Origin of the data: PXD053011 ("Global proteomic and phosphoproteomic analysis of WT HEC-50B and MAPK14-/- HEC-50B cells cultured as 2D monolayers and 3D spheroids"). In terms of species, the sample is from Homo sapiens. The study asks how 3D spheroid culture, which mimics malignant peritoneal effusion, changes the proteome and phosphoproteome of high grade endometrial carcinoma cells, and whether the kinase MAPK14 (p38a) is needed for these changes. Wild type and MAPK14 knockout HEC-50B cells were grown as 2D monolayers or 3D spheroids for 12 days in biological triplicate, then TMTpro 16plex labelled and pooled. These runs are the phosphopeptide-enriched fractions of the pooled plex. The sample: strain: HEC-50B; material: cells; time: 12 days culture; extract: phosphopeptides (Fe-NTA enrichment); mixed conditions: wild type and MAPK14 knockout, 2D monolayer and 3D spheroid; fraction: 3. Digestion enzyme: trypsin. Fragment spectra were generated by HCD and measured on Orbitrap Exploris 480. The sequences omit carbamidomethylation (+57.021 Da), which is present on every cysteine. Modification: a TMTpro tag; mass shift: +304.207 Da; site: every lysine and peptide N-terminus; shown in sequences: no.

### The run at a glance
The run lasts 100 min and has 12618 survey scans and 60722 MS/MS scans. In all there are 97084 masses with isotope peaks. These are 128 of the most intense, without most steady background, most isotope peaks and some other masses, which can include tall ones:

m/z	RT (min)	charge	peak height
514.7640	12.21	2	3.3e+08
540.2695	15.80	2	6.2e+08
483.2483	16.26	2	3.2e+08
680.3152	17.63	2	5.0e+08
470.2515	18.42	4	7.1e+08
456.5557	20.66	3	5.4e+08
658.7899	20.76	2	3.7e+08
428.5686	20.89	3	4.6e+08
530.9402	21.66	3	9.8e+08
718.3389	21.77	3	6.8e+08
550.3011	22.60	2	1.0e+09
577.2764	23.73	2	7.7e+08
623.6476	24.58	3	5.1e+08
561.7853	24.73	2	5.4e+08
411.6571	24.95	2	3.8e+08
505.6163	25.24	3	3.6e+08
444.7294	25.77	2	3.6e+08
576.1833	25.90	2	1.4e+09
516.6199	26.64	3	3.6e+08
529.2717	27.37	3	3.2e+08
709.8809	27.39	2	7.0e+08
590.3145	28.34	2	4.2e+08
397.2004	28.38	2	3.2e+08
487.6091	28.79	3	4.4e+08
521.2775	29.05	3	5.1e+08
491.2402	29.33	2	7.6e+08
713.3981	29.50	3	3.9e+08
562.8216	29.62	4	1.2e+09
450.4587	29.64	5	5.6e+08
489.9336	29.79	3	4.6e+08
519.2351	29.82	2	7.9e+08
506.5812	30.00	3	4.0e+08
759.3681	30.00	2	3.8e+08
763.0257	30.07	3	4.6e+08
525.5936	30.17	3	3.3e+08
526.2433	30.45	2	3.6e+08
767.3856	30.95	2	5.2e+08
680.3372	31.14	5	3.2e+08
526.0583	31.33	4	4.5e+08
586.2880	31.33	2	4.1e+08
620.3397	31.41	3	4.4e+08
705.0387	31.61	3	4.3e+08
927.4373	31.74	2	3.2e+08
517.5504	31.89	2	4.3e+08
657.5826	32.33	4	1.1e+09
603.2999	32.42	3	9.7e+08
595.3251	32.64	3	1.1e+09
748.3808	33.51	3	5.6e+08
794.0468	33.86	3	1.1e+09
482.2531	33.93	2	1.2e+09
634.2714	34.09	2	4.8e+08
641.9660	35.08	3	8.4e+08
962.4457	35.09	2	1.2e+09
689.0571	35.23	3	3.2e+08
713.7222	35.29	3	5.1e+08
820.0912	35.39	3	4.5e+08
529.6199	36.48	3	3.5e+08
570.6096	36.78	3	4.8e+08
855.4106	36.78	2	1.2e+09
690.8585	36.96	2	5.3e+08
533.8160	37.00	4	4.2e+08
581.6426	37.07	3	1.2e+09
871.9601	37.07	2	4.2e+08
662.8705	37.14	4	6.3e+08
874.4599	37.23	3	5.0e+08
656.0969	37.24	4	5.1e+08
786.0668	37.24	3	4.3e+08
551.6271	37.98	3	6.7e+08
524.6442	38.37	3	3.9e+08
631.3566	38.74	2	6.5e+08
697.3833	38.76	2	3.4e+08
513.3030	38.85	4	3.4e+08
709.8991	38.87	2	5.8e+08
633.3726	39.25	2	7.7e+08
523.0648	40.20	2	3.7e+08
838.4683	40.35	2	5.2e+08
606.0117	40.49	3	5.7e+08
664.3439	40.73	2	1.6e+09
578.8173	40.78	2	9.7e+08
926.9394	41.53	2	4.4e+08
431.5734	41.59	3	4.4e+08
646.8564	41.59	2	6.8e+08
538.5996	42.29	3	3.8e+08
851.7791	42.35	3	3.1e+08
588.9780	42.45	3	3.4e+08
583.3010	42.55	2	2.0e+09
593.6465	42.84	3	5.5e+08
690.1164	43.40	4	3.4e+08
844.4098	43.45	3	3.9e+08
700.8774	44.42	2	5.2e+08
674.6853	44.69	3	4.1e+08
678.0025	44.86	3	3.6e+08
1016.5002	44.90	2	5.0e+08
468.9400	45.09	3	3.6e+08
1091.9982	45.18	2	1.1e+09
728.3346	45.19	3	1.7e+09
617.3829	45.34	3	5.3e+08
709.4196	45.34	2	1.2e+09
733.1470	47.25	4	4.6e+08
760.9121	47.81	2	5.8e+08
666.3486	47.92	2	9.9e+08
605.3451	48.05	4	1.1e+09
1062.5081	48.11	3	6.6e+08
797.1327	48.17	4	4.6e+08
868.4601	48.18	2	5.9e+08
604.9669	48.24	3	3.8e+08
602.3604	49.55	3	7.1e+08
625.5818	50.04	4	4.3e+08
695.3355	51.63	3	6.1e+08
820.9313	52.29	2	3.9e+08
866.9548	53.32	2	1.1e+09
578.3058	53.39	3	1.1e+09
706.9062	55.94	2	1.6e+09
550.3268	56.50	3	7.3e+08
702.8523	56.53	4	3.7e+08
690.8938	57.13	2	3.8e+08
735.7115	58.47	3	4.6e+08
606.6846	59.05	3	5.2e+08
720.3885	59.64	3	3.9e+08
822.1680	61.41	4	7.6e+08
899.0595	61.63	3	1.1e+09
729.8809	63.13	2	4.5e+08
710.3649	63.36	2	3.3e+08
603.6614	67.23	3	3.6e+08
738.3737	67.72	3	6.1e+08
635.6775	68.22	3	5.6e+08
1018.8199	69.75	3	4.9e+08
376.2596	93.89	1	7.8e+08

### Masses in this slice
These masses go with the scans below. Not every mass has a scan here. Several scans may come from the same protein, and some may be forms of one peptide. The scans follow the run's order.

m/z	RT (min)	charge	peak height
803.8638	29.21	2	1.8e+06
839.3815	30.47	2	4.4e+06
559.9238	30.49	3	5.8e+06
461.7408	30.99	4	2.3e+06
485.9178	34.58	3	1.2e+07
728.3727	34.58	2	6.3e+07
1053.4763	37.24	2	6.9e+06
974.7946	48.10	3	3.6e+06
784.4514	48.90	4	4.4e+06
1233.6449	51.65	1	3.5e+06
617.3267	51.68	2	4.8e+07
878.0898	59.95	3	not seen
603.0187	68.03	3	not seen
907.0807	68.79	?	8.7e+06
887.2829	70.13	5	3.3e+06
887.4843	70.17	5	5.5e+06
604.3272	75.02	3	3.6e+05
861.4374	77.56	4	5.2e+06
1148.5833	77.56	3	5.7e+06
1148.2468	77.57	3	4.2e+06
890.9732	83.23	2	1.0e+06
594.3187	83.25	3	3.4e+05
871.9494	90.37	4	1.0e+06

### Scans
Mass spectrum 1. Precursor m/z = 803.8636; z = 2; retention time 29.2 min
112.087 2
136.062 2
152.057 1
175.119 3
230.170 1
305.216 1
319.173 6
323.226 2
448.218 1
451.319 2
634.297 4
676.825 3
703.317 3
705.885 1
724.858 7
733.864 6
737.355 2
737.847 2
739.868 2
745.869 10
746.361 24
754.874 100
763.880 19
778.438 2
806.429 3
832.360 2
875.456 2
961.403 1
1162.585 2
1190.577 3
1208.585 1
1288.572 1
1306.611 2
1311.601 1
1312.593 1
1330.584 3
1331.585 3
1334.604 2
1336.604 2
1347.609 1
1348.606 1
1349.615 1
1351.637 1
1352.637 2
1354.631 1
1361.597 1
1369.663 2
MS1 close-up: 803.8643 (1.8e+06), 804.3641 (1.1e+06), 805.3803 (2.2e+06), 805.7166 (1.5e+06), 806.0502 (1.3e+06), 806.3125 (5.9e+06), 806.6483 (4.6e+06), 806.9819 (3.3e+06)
Possible identities:
  SREES[Phospho]WESGR: very strong
Source protein: Putative RNA-binding protein Luc7-like 1 (LUC7L, Q9NQ29)
Identified fragments: 112.087 = Imm-R-NH3, 175.119 = y1, 305.216 = tag ion, 319.173 = y3, 448.218 = y4, 634.297 = y5, 703.317 = y6-H3PO4, 754.874 = precursor-H3PO4++, 778.438 = a4, 806.429 = b4, 832.360 = y7-H3PO4, 875.456 = b5-H3PO4, 961.403 = y8-H3PO4, 1190.577 = b7-H3PO4, 1288.572 = b7

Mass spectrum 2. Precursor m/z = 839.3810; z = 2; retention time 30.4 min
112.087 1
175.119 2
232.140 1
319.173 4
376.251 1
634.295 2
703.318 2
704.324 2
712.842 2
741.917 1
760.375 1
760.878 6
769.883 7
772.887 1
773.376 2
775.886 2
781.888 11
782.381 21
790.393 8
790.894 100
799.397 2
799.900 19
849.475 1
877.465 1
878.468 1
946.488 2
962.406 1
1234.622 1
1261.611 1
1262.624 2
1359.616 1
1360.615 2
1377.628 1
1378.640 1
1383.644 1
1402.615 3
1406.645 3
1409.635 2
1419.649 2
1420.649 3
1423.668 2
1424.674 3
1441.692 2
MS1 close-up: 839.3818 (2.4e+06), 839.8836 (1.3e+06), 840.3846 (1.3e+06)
Against scan 1, the neutral mass is about 71.03 Da heavier. Recurring here: scan 1's y1, y3 and y5. Shifted by that mass: scan 1's b4 to 877.465 (b5 here).
Possible identities:
  ASREES[Phospho]WESGR: strong
Source protein: Putative RNA-binding protein Luc7-like 1 (LUC7L, Q9NQ29)
Identified fragments: 112.087 = Imm-R-NH3, 175.119 = y1, 232.140 = y2, 319.173 = y3, 376.251 = b1, 634.295 = y5, 703.318 = y6-H3PO4, 790.393 = precursor-H3PO4++, 849.475 = a5, 877.465 = b5, 878.468 = b5 M+1, 946.488 = b6-H3PO4, 1261.611 = b8-H3PO4

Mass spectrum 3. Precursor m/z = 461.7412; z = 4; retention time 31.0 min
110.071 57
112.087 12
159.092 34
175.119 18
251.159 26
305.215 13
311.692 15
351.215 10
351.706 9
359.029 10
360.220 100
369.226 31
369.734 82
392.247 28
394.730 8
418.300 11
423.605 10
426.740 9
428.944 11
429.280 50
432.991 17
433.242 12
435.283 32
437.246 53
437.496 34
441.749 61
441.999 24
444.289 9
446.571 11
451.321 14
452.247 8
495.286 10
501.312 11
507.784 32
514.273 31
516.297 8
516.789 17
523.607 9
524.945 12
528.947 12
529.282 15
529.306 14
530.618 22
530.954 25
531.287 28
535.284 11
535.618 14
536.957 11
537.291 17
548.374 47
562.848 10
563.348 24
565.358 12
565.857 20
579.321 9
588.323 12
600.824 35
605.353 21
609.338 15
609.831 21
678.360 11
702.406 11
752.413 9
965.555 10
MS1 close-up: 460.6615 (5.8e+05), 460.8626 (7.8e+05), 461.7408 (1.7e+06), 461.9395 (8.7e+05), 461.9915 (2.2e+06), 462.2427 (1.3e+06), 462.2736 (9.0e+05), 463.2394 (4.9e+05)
Possible identities:
  SHWSRS[Phospho]PPRPPR: very strong
Source protein: Cyclin-dependent kinase 11B (CDK11B, P21127) (or a close relative)
Identified fragments: 110.071 = Imm-H, 112.087 = Imm-R-NH3, 159.092 = Imm-W, 175.119 = y1, 305.215 = tag ion, 311.692 = y5++, 351.215 = y3-H2O, 351.706 = y6-NH3++, 360.220 = y6++, 369.226 = y3, 392.247 = b1, 394.730 = y7-H3PO4++, 437.246 = precursor-H3PO4++++, 437.496 = precursor-H3PO4++++ M+1, 501.312 = a2, 514.273 = b6-H3PO4++, 516.297 = y9-H3PO4++, 529.306 = b2, 605.353 = y5-NH3, 609.338 = y10-H3PO4++, 702.406 = y6-NH3

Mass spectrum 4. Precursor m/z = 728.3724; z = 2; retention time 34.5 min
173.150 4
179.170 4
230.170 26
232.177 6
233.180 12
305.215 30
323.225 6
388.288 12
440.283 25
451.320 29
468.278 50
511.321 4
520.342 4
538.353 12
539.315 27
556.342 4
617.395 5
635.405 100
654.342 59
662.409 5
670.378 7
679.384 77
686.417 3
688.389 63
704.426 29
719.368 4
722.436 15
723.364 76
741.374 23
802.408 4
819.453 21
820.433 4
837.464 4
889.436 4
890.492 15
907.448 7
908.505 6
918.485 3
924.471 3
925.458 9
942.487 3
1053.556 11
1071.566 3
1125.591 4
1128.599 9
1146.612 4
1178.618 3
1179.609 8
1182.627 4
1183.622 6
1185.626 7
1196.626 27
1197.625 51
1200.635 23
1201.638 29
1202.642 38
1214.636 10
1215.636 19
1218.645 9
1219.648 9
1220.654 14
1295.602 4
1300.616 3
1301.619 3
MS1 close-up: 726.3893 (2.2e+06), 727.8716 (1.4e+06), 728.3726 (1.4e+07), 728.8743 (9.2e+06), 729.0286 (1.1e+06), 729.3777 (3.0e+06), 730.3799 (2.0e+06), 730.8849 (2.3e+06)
Possible identities:
  YADS[Phospho]PSK: very strong
Source protein: Adenylyl cyclase-associated protein 1 (CAP1, Q01518)
Identified fragments: 305.215 = tag ion, 440.283 = a1, 451.320 = y1, 468.278 = b1, 511.321 = a2, 520.342 = y2-H2O, 538.353 = y2, 539.315 = b2, 617.395 = y3-H2O, 635.405 = y3, 654.342 = b3, 679.384 = precursor-H3PO4++, 704.426 = y4-H3PO4, 719.368 = precursor-H2O++, 723.364 = b4-H3PO4, 802.408 = y4, 819.453 = y5-H3PO4, 890.492 = y6-H3PO4, 907.448 = b6-H3PO4

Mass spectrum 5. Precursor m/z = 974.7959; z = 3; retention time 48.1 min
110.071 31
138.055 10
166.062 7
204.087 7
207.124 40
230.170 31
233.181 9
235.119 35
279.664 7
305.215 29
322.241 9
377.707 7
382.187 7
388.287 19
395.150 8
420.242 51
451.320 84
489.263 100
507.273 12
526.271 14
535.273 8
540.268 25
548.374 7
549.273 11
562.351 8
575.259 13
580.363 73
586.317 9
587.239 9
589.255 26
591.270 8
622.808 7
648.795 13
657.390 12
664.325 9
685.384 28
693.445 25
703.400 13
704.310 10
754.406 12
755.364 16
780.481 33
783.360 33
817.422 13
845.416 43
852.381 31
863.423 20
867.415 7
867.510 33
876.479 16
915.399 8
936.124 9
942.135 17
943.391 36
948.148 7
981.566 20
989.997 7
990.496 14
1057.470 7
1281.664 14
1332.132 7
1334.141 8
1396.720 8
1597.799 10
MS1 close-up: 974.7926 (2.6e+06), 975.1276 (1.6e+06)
Possible identities:
  DS[Phospho]PVCPHFTTNGNENSSIEK picked at isotope +1: very strong
Source protein: Lipopolysaccharide-responsive and beige-like anchor protein (LRBA, P50851)
Identified fragments: 110.071 = Imm-H, 207.124 = int. PH-CO, 235.119 = int. PH, 305.215 = tag ion, 382.187 = int. PHF, 395.150 = int. CPH, 420.242 = b1, 451.320 = y1, 489.263 = b2-H3PO4, 540.268 = b7-H3PO4++, 562.351 = y2-H2O, 580.363 = y2, 586.317 = b3-H3PO4, 587.239 = b2, 589.255 = b7++, 591.270 = int. PVCPH, 664.325 = b9-H3PO4++, 685.384 = b4-H3PO4, 693.445 = y3, 704.310 = b9-H2O++, 755.364 = a4, 780.481 = y4, 783.360 = b4, 845.416 = b5-H3PO4, 867.510 = y5, 915.399 = a5, 943.391 = b5, 989.997 = y15++, 990.496 = y15++ M+1, 1281.664 = y9, 1597.799 = y12

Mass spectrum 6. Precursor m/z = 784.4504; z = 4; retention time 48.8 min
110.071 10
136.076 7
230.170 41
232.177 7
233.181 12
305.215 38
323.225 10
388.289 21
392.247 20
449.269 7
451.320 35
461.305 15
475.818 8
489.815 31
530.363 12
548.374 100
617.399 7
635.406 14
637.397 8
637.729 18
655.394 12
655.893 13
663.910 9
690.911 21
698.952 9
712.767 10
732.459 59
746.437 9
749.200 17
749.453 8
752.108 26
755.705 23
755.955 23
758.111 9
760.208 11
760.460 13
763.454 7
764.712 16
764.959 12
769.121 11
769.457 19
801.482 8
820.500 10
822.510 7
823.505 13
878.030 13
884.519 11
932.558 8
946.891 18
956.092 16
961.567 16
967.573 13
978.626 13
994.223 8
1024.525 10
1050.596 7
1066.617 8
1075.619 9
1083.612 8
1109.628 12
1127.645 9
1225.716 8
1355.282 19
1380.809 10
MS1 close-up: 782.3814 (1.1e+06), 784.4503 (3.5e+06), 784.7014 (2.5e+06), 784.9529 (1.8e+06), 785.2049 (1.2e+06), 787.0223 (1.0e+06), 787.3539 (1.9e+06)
Possible identities:
  SGPKPFSAPKPQTS[Phospho]PSPK: strong
Source protein: Adenylyl cyclase-associated protein 1 (CAP1, Q01518)
Identified fragments: 305.215 = tag ion, 392.247 = b1, 449.269 = b2, 451.320 = y1, 489.815 = b4++, 530.363 = y2-H2O, 548.374 = y2, 617.399 = y3-H2O, 635.406 = y3, 637.397 = b10+++, 655.394 = b7++, 655.893 = b7++ M+1, 690.911 = b8++, 732.459 = y4, 801.482 = y5-H3PO4, 932.558 = int. PKPFSA, 978.626 = b4, 1127.645 = y8-H3PO4, 1380.809 = b8

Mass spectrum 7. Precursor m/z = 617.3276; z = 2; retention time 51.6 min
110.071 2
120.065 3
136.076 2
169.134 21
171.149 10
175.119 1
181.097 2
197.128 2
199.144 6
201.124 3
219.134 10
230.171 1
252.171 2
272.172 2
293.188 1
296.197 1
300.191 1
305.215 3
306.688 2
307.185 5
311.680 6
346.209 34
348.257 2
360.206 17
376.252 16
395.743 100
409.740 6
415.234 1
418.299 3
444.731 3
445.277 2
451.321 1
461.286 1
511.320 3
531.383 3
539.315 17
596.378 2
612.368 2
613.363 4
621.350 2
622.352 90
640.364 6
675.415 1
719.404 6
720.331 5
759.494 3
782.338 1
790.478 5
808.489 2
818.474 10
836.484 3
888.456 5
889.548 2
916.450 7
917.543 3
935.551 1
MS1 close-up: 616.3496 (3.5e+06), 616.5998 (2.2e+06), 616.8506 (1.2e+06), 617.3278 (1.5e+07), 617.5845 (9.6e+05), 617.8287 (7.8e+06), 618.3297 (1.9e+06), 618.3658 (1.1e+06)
Possible identities:
  AYT[Phospho]PVVVT: very strong
Source protein: Cyclin-dependent kinase 11B (CDK11B, P21127) (or a close relative)
Identified fragments: 120.065 = y1, 136.076 = Imm-Y, 201.124 = y2-H2O, 219.134 = y2, 296.197 = int. PVV, 300.191 = y3-H2O, 305.215 = tag ion, 348.257 = a1, 376.252 = b1, 511.320 = a2, 539.315 = b2, 622.352 = b3-H3PO4, 719.404 = b4-H3PO4, 720.331 = b3, 818.474 = b5-H3PO4, 888.456 = a5, 916.450 = b5, 917.543 = b6-H3PO4

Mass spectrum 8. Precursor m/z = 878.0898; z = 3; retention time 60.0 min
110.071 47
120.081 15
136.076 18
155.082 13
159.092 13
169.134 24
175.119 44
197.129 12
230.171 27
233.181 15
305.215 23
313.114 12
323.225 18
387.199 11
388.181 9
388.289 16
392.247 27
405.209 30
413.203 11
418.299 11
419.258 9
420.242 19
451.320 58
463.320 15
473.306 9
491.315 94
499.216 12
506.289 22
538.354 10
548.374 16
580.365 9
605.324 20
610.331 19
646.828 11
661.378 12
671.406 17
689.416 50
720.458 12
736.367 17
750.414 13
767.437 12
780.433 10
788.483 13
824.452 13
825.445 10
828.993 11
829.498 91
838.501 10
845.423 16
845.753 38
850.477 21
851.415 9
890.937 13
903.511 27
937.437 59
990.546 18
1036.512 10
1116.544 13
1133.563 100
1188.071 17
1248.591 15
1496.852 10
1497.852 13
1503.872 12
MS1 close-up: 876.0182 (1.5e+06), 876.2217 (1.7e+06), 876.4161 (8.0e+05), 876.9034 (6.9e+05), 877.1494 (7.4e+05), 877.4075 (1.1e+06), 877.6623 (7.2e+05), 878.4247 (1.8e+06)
Possible identities:
  SVPTVDSVS[Phospho]QDPVSNMSITER: strong
  SVPTVDS[Phospho]VSQDPVSNMSITER: very weak
The fragments leave the site open.
Source protein: Lipopolysaccharide-responsive and beige-like anchor protein (LRBA, P50851)
Identified fragments (best match): 169.134 = int. VP-CO, 175.119 = y1, 197.129 = int. VP, 305.215 = tag ion, 387.199 = y3-H2O, 388.181 = y3-NH3, 392.247 = b1, 405.209 = y3, 413.203 = int. PTVD, 463.320 = a2, 473.306 = b2-H2O, 491.315 = b2, 605.324 = y5, 671.406 = b4-H2O, 689.416 = b4, 736.367 = y6, 788.483 = b5, 845.423 = precursor-H3PO4+++, 845.753 = precursor-H3PO4+++ M+1, 903.511 = b6, 937.437 = y8, 990.546 = b7, 1036.512 = y9, 1116.544 = y10-NH3, 1133.563 = y10, 1248.591 = y11

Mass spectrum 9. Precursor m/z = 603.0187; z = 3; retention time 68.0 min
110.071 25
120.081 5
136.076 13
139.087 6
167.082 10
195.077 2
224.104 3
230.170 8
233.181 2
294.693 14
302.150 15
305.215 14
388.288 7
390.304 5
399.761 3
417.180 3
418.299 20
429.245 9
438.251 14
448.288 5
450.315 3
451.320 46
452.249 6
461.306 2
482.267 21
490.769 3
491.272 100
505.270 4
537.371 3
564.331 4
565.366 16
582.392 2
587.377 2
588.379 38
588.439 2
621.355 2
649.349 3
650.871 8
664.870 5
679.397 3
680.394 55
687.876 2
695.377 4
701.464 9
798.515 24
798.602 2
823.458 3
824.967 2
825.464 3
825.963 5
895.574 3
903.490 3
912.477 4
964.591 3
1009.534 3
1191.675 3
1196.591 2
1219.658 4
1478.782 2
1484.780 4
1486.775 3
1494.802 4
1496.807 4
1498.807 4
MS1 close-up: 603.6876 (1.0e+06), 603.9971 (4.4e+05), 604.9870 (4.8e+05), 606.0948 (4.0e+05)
Possible identities: unidentified

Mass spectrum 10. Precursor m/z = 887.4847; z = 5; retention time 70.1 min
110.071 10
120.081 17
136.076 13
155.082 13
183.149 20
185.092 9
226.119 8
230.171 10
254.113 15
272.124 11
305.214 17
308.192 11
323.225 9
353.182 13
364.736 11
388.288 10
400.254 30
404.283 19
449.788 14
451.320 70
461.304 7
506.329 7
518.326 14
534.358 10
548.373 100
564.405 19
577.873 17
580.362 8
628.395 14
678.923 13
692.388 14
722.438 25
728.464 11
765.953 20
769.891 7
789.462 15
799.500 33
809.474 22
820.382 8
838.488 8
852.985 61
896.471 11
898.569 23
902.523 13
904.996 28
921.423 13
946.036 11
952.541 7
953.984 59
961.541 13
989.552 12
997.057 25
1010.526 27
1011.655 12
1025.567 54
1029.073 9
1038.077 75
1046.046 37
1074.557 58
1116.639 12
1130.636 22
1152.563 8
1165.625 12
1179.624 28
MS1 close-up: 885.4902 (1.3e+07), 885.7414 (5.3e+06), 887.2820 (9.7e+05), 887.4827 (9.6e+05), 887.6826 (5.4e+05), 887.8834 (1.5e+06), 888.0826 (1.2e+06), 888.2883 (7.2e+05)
Possible identities:
  VGGPLAVLGPS[Phospho]RSSEDLAGPLPSSVSSSSTTSSKPK picked at isotope +1: very weak
  VGGPLAVLGPSRS[Phospho]SEDLAGPLPSSVSSSSTTSSKPK picked at isotope +1: very weak
  VGGPLAVLGPSRSS[Phospho]EDLAGPLPSSVSSSSTTSSKPK picked at isotope +1: very weak
The fragments leave the site open.
Source protein: SH2B adapter protein 1 (SH2B1, Q9NRF2)
Identified fragments (best match): 155.082 = int. GP, 185.092 = int. PS, 226.119 = int. AGP, 254.113 = int. PSS-H2O, 272.124 = int. PSS, 305.214 = tag ion, 404.283 = b1, 451.320 = y1, 461.304 = b2, 518.326 = b3, 534.358 = y4++, 548.373 = y2, 577.873 = y5++, 628.395 = y6++, 678.923 = y7++, 692.388 = y15+++, 722.438 = y8++, 728.464 = b5, 765.953 = y9++, 799.500 = b6, 809.474 = y10++, 852.985 = y11++, 896.471 = b15++, 898.569 = b7, 902.523 = y12++, 904.996 = b16-H3PO4++, 946.036 = y13++, 953.984 = b16++, 961.541 = b17-H3PO4++, 989.552 = y14++, 997.057 = b18-H3PO4++, 1010.526 = b17++, 1011.655 = b8, 1025.567 = b19-H3PO4++, 1029.073 = y15-H2O++, 1038.077 = y15++, 1046.046 = b18++, 1074.557 = b19++, 1130.636 = b21-H3PO4++, 1179.624 = b21++

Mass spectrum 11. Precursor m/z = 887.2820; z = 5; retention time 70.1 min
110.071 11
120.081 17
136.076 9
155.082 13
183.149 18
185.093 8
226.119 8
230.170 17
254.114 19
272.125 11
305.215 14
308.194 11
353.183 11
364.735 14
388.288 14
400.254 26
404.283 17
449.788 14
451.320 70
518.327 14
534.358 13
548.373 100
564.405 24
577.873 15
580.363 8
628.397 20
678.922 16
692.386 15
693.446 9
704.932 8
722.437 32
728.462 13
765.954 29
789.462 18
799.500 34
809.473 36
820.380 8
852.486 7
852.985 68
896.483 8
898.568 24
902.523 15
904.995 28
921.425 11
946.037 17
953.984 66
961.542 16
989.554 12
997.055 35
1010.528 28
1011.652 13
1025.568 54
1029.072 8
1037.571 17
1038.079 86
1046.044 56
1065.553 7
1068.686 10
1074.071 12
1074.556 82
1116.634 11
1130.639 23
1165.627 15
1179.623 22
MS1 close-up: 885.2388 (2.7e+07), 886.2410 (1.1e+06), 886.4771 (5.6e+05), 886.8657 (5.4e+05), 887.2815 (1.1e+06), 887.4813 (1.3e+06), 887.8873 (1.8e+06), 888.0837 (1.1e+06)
Possible identities:
  VGGPLAVLGPSRSS[Phospho]EDLAGPLPSSVSSSSTTSSKPK: weak
  VGGPLAVLGPSRS[Phospho]SEDLAGPLPSSVSSSSTTSSKPK: weak
  VGGPLAVLGPS[Phospho]RSSEDLAGPLPSSVSSSSTTSSKPK: very weak
The fragments leave the site open.
Source protein: SH2B adapter protein 1 (SH2B1, Q9NRF2)
Identified fragments (best match): 155.082 = int. GP, 185.093 = int. PS, 226.119 = int. AGP, 254.114 = int. PSS-H2O, 272.125 = int. PSS, 305.215 = tag ion, 404.283 = b1, 451.320 = y1, 518.327 = b3, 534.358 = y4++, 548.373 = y2, 577.873 = y5++, 628.397 = y6++, 678.922 = y7++, 692.386 = y15+++, 704.932 = b12++, 722.437 = y8++, 728.462 = b5, 765.954 = y9++, 799.500 = b6, 809.473 = y10++, 852.985 = y11++, 898.568 = b7, 902.523 = y12++, 904.995 = b16-H3PO4++, 946.037 = y13++, 953.984 = b16++, 961.542 = b17-H3PO4++, 989.554 = y14++, 997.055 = b18-H3PO4++, 1010.528 = b17++, 1011.652 = b8, 1025.568 = b19-H3PO4++, 1029.072 = y15-H2O++, 1038.079 = y15++, 1046.044 = b18++, 1065.553 = b19-H2O++, 1074.556 = b19++, 1130.639 = b21-H3PO4++, 1179.623 = b21++

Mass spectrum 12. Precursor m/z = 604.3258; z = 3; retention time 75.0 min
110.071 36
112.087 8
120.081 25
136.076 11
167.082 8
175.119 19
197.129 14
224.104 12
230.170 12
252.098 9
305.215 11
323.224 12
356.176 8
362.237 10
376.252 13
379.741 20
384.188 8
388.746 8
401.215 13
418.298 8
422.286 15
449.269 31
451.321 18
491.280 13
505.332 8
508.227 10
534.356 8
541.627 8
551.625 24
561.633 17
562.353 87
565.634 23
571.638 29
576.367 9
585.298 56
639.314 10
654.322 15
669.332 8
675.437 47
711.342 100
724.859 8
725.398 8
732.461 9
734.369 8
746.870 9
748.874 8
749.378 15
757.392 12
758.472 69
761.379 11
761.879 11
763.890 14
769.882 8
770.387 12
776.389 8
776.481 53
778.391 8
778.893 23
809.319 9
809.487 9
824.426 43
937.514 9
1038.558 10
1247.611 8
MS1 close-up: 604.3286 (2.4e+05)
Possible identities:
  GSLLTILGS[Phospho]PSPER: very strong
Source protein: Coiled-coil domain-containing protein 102A (CCDC102A, Q96A19)
Identified fragments: 112.087 = Imm-R-NH3, 175.119 = y1, 305.215 = tag ion, 356.176 = y7-H3PO4++, 362.237 = b1, 384.188 = y3-NH3, 401.215 = y3, 449.269 = b2, 534.356 = a3, 562.353 = b3, 585.298 = y5, 654.322 = y6-H3PO4, 675.437 = b4, 711.342 = y7-H3PO4, 758.472 = b5-H2O, 776.481 = b5, 809.319 = y7, 824.426 = y8-H3PO4, 937.514 = y9-H3PO4, 1038.558 = y10-H3PO4

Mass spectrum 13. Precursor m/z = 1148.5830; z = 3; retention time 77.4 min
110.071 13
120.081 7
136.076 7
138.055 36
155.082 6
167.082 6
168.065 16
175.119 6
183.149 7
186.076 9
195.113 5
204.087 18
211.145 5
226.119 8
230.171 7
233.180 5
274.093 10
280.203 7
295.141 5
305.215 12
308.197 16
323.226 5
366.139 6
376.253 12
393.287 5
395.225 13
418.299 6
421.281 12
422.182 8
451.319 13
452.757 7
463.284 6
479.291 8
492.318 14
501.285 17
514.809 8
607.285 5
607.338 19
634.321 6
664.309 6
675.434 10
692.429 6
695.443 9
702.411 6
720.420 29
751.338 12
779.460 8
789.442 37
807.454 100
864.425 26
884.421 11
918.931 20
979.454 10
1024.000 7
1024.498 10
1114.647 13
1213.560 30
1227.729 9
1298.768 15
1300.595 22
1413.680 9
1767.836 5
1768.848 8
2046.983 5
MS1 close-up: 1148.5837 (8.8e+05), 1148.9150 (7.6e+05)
Possible identities:
  ASGSLSPPILAPLS[Phospho]PGAEISPHDLSLESCR picked at isotope +1: very strong
Source protein: SH2B adapter protein 1 (SH2B1, Q9NRF2)
Identified fragments: 110.071 = Imm-H, 155.082 = int. PG, 175.119 = y1, 183.149 = int. PI-CO, 195.113 = int. PP, 211.145 = int. PI, 226.119 = int. PGA, 305.215 = tag ion, 308.197 = int. PPI, 376.253 = b1, 421.281 = int. PPIL, 422.182 = y3, 463.284 = b2, 492.318 = int. PPILA, 607.285 = y10++, 607.338 = b4, 664.309 = y5, 692.429 = a5, 702.411 = b5-H2O, 720.420 = b5, 751.338 = y6, 779.460 = a6, 789.442 = b6-H2O, 807.454 = b6, 864.425 = y7, 884.421 = y16++, 918.931 = y17-H3PO4++, 979.454 = y8, 1024.000 = y19-H3PO4++, 1024.498 = y19-H3PO4++ M+1, 1114.647 = b9, 1213.560 = y10, 1227.729 = b10, 1298.768 = b11, 1300.595 = y11, 1413.680 = y12, 1767.836 = y16, 1768.848 = y16 M+1, 2046.983 = y19-H3PO4

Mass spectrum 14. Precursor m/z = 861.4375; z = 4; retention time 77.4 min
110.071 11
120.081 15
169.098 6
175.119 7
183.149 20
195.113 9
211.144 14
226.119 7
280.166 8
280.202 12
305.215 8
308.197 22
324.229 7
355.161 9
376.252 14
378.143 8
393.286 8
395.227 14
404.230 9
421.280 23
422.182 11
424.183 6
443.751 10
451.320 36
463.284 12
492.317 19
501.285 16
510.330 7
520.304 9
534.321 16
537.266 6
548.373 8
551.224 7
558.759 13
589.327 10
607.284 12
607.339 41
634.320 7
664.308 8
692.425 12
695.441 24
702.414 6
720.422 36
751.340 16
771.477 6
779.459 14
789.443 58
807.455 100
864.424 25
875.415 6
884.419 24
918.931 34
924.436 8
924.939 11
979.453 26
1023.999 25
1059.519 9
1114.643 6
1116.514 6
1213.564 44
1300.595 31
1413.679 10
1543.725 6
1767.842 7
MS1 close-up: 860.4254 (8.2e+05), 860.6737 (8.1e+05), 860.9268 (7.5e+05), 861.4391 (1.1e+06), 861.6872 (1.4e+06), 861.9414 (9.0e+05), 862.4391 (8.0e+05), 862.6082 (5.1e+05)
Possible identities:
  ASGSLSPPILAPLS[Phospho]PGAEISPHDLSLESCR: very strong
Source protein: SH2B adapter protein 1 (SH2B1, Q9NRF2)
Identified fragments: 110.071 = Imm-H, 169.098 = int. AP, 175.119 = y1, 183.149 = int. PI-CO, 195.113 = int. PP, 211.144 = int. PI, 226.119 = int. PGA, 305.215 = tag ion, 308.197 = int. PPI, 324.229 = int. PIL, 355.161 = int. PGAE, 376.252 = b1, 378.143 = int. PLS[Phospho], 395.227 = int. LSPP, 421.280 = int. PPIL, 422.182 = y3, 463.284 = b2, 492.317 = int. PPILA, 520.304 = b3, 551.224 = y4, 558.759 = y9++, 589.327 = b4-H2O, 607.284 = y10++, 607.339 = b4, 664.308 = y5, 692.425 = a5, 702.414 = b5-H2O, 720.422 = b5, 751.340 = y6, 779.459 = a6, 789.443 = b6-H2O, 807.455 = b6, 864.424 = y7, 875.415 = y16-H2O++, 884.419 = y16++, 918.931 = y17-H3PO4++, 979.453 = y8, 1023.999 = y19-H3PO4++, 1059.519 = y20-H3PO4++, 1114.643 = b9, 1116.514 = y9, 1213.564 = y10, 1300.595 = y11, 1413.679 = y12, 1767.842 = y16

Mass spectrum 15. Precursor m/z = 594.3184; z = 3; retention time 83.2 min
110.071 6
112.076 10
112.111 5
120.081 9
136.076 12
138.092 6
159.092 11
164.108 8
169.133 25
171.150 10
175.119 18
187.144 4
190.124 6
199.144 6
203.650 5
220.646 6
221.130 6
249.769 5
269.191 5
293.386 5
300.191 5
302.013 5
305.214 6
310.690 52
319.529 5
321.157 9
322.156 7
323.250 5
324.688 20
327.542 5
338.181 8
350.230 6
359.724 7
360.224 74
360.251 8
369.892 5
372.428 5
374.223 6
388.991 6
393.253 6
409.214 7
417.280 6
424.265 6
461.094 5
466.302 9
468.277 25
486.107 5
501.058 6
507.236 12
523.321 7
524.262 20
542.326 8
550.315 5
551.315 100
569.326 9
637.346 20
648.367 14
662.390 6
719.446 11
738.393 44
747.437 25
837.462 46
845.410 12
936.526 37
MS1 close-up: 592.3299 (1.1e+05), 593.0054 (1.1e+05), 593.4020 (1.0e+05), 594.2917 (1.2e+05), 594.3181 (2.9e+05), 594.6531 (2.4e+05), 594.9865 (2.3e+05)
Possible identities:
  YT[Phospho]PVVVTLWYR: very strong
Source protein: Cyclin-dependent kinase 11B (CDK11B, P21127)
Identified fragments: 136.076 = Imm-Y, 159.092 = Imm-W, 171.150 = int. VV-CO, 175.119 = y1, 199.144 = int. VV, 300.191 = int. VVT, 305.214 = tag ion, 321.157 = y2-NH3, 338.181 = y2, 468.277 = b1, 507.236 = y3-NH3, 524.262 = y3, 551.315 = b2-H3PO4, 637.346 = y4, 648.367 = b3-H3PO4, 738.393 = y5, 747.437 = b4-H3PO4, 837.462 = y6, 845.410 = b4, 936.526 = y7

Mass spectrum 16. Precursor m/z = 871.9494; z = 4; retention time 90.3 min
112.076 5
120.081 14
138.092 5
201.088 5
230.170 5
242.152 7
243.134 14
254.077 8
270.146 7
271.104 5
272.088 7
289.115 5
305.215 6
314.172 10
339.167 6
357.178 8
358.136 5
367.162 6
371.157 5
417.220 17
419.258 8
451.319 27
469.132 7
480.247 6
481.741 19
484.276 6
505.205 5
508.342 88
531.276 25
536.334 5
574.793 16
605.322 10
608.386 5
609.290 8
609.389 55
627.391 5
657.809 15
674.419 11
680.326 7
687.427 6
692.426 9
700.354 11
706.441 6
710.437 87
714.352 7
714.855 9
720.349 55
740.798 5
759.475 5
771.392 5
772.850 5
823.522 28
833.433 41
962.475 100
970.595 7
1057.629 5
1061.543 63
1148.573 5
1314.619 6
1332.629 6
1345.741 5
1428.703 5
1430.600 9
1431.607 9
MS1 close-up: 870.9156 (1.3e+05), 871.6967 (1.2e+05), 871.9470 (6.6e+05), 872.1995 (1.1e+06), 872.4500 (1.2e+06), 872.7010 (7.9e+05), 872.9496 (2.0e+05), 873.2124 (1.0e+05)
Possible identities:
  NADDLEVSS[Phospho]DIIEAVAISSNSFITTGK: strong
Source protein: Lipopolysaccharide-responsive and beige-like anchor protein (LRBA, P50851)
Identified fragments: 120.081 = Imm-F, 201.088 = int. EA, 242.152 = int. AVA, 243.134 = int. LE, 271.104 = int. SSN-H2O, 289.115 = int. SSN, 305.215 = tag ion, 314.172 = int. IEA, 419.258 = b1, 451.319 = y1, 469.132 = int. VSS[Phospho]D, 508.342 = y2, 605.322 = b3, 609.389 = y3, 692.426 = y4-H2O, 710.437 = y4, 720.349 = b4, 823.522 = y5, 833.433 = b5, 962.475 = b6, 970.595 = y6, 1057.629 = y7, 1061.543 = b7, 1148.573 = b8, 1332.629 = b10-H3PO4, 1430.600 = b10, 1431.607 = b10 M+1

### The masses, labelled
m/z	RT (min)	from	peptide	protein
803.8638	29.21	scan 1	SREES[Phospho]WESGR	LUC7L
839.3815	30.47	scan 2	ASREES[Phospho]WESGR	LUC7L
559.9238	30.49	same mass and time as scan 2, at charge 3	ASREES[Phospho]WESGR	LUC7L
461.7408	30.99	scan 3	SHWSRS[Phospho]PPRPPR	CDK11B (or a close relative)
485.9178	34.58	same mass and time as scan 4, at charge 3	YADS[Phospho]PSK	CAP1
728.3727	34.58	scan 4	YADS[Phospho]PSK	CAP1
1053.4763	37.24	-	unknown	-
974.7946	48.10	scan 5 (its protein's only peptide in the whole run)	DS[Phospho]PVCPHFTTNGNENSSIEK picked at isotope +1	LRBA (rests on one peptide)
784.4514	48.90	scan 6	SGPKPFSAPKPQTS[Phospho]PSPK	CAP1
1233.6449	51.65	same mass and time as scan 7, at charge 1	AYT[Phospho]PVVVT	CDK11B (or a close relative)
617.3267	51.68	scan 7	AYT[Phospho]PVVVT	CDK11B (or a close relative)
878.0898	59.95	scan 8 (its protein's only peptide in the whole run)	SVPTVDSVS[Phospho]QDPVSNMSITER (site uncertain)	LRBA (rests on one peptide)
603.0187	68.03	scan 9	unknown	-
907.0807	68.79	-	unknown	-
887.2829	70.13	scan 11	VGGPLAVLGPSRSS[Phospho]EDLAGPLPSSVSSSSTTSSKPK (site uncertain)	SH2B1
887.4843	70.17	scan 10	VGGPLAVLGPS[Phospho]RSSEDLAGPLPSSVSSSSTTSSKPK picked at isotope +1 (site uncertain)	SH2B1
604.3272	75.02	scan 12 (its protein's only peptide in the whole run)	GSLLTILGS[Phospho]PSPER	CCDC102A (rests on one peptide)
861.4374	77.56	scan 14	ASGSLSPPILAPLS[Phospho]PGAEISPHDLSLESCR	SH2B1
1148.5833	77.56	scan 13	ASGSLSPPILAPLS[Phospho]PGAEISPHDLSLESCR picked at isotope +1	SH2B1
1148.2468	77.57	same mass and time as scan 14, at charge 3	ASGSLSPPILAPLS[Phospho]PGAEISPHDLSLESCR	SH2B1
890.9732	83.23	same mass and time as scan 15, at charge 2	YT[Phospho]PVVVTLWYR	CDK11B
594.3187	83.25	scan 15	YT[Phospho]PVVVTLWYR	CDK11B
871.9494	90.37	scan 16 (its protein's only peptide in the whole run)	NADDLEVSS[Phospho]DIIEAVAISSNSFITTGK	LRBA (rests on one peptide)

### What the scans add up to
- Scans 1 and 2: 2 peptides of Putative RNA-binding protein Luc7-like 1 (LUC7L, Q9NQ29). These scans cover residues 331-341 of its 371 residues.
- Scans 3, 7 and 15: 3 peptides of Cyclin-dependent kinase 11B (CDK11B, P21127). These scans cover residues 229-240 and 593-604 of its 795 residues. 2 of the peptides could also come from a close relative.
- Scans 4 and 6: 2 peptides of Adenylyl cyclase-associated protein 1 (CAP1, Q01518). These scans cover residues 31-37 and 295-312 of its 475 residues.
- Scans 5, 8 and 16: 3 peptides of Lipopolysaccharide-responsive and beige-like anchor protein (LRBA, P50851). These scans cover residues 978-997, 1044-1070 and 1779-1799 of its 2863 residues.
- Scans 10, 11, 13 and 14: 2 peptides of SH2B adapter protein 1 (SH2B1, Q9NRF2). These scans cover residues 83-148 of its 756 residues.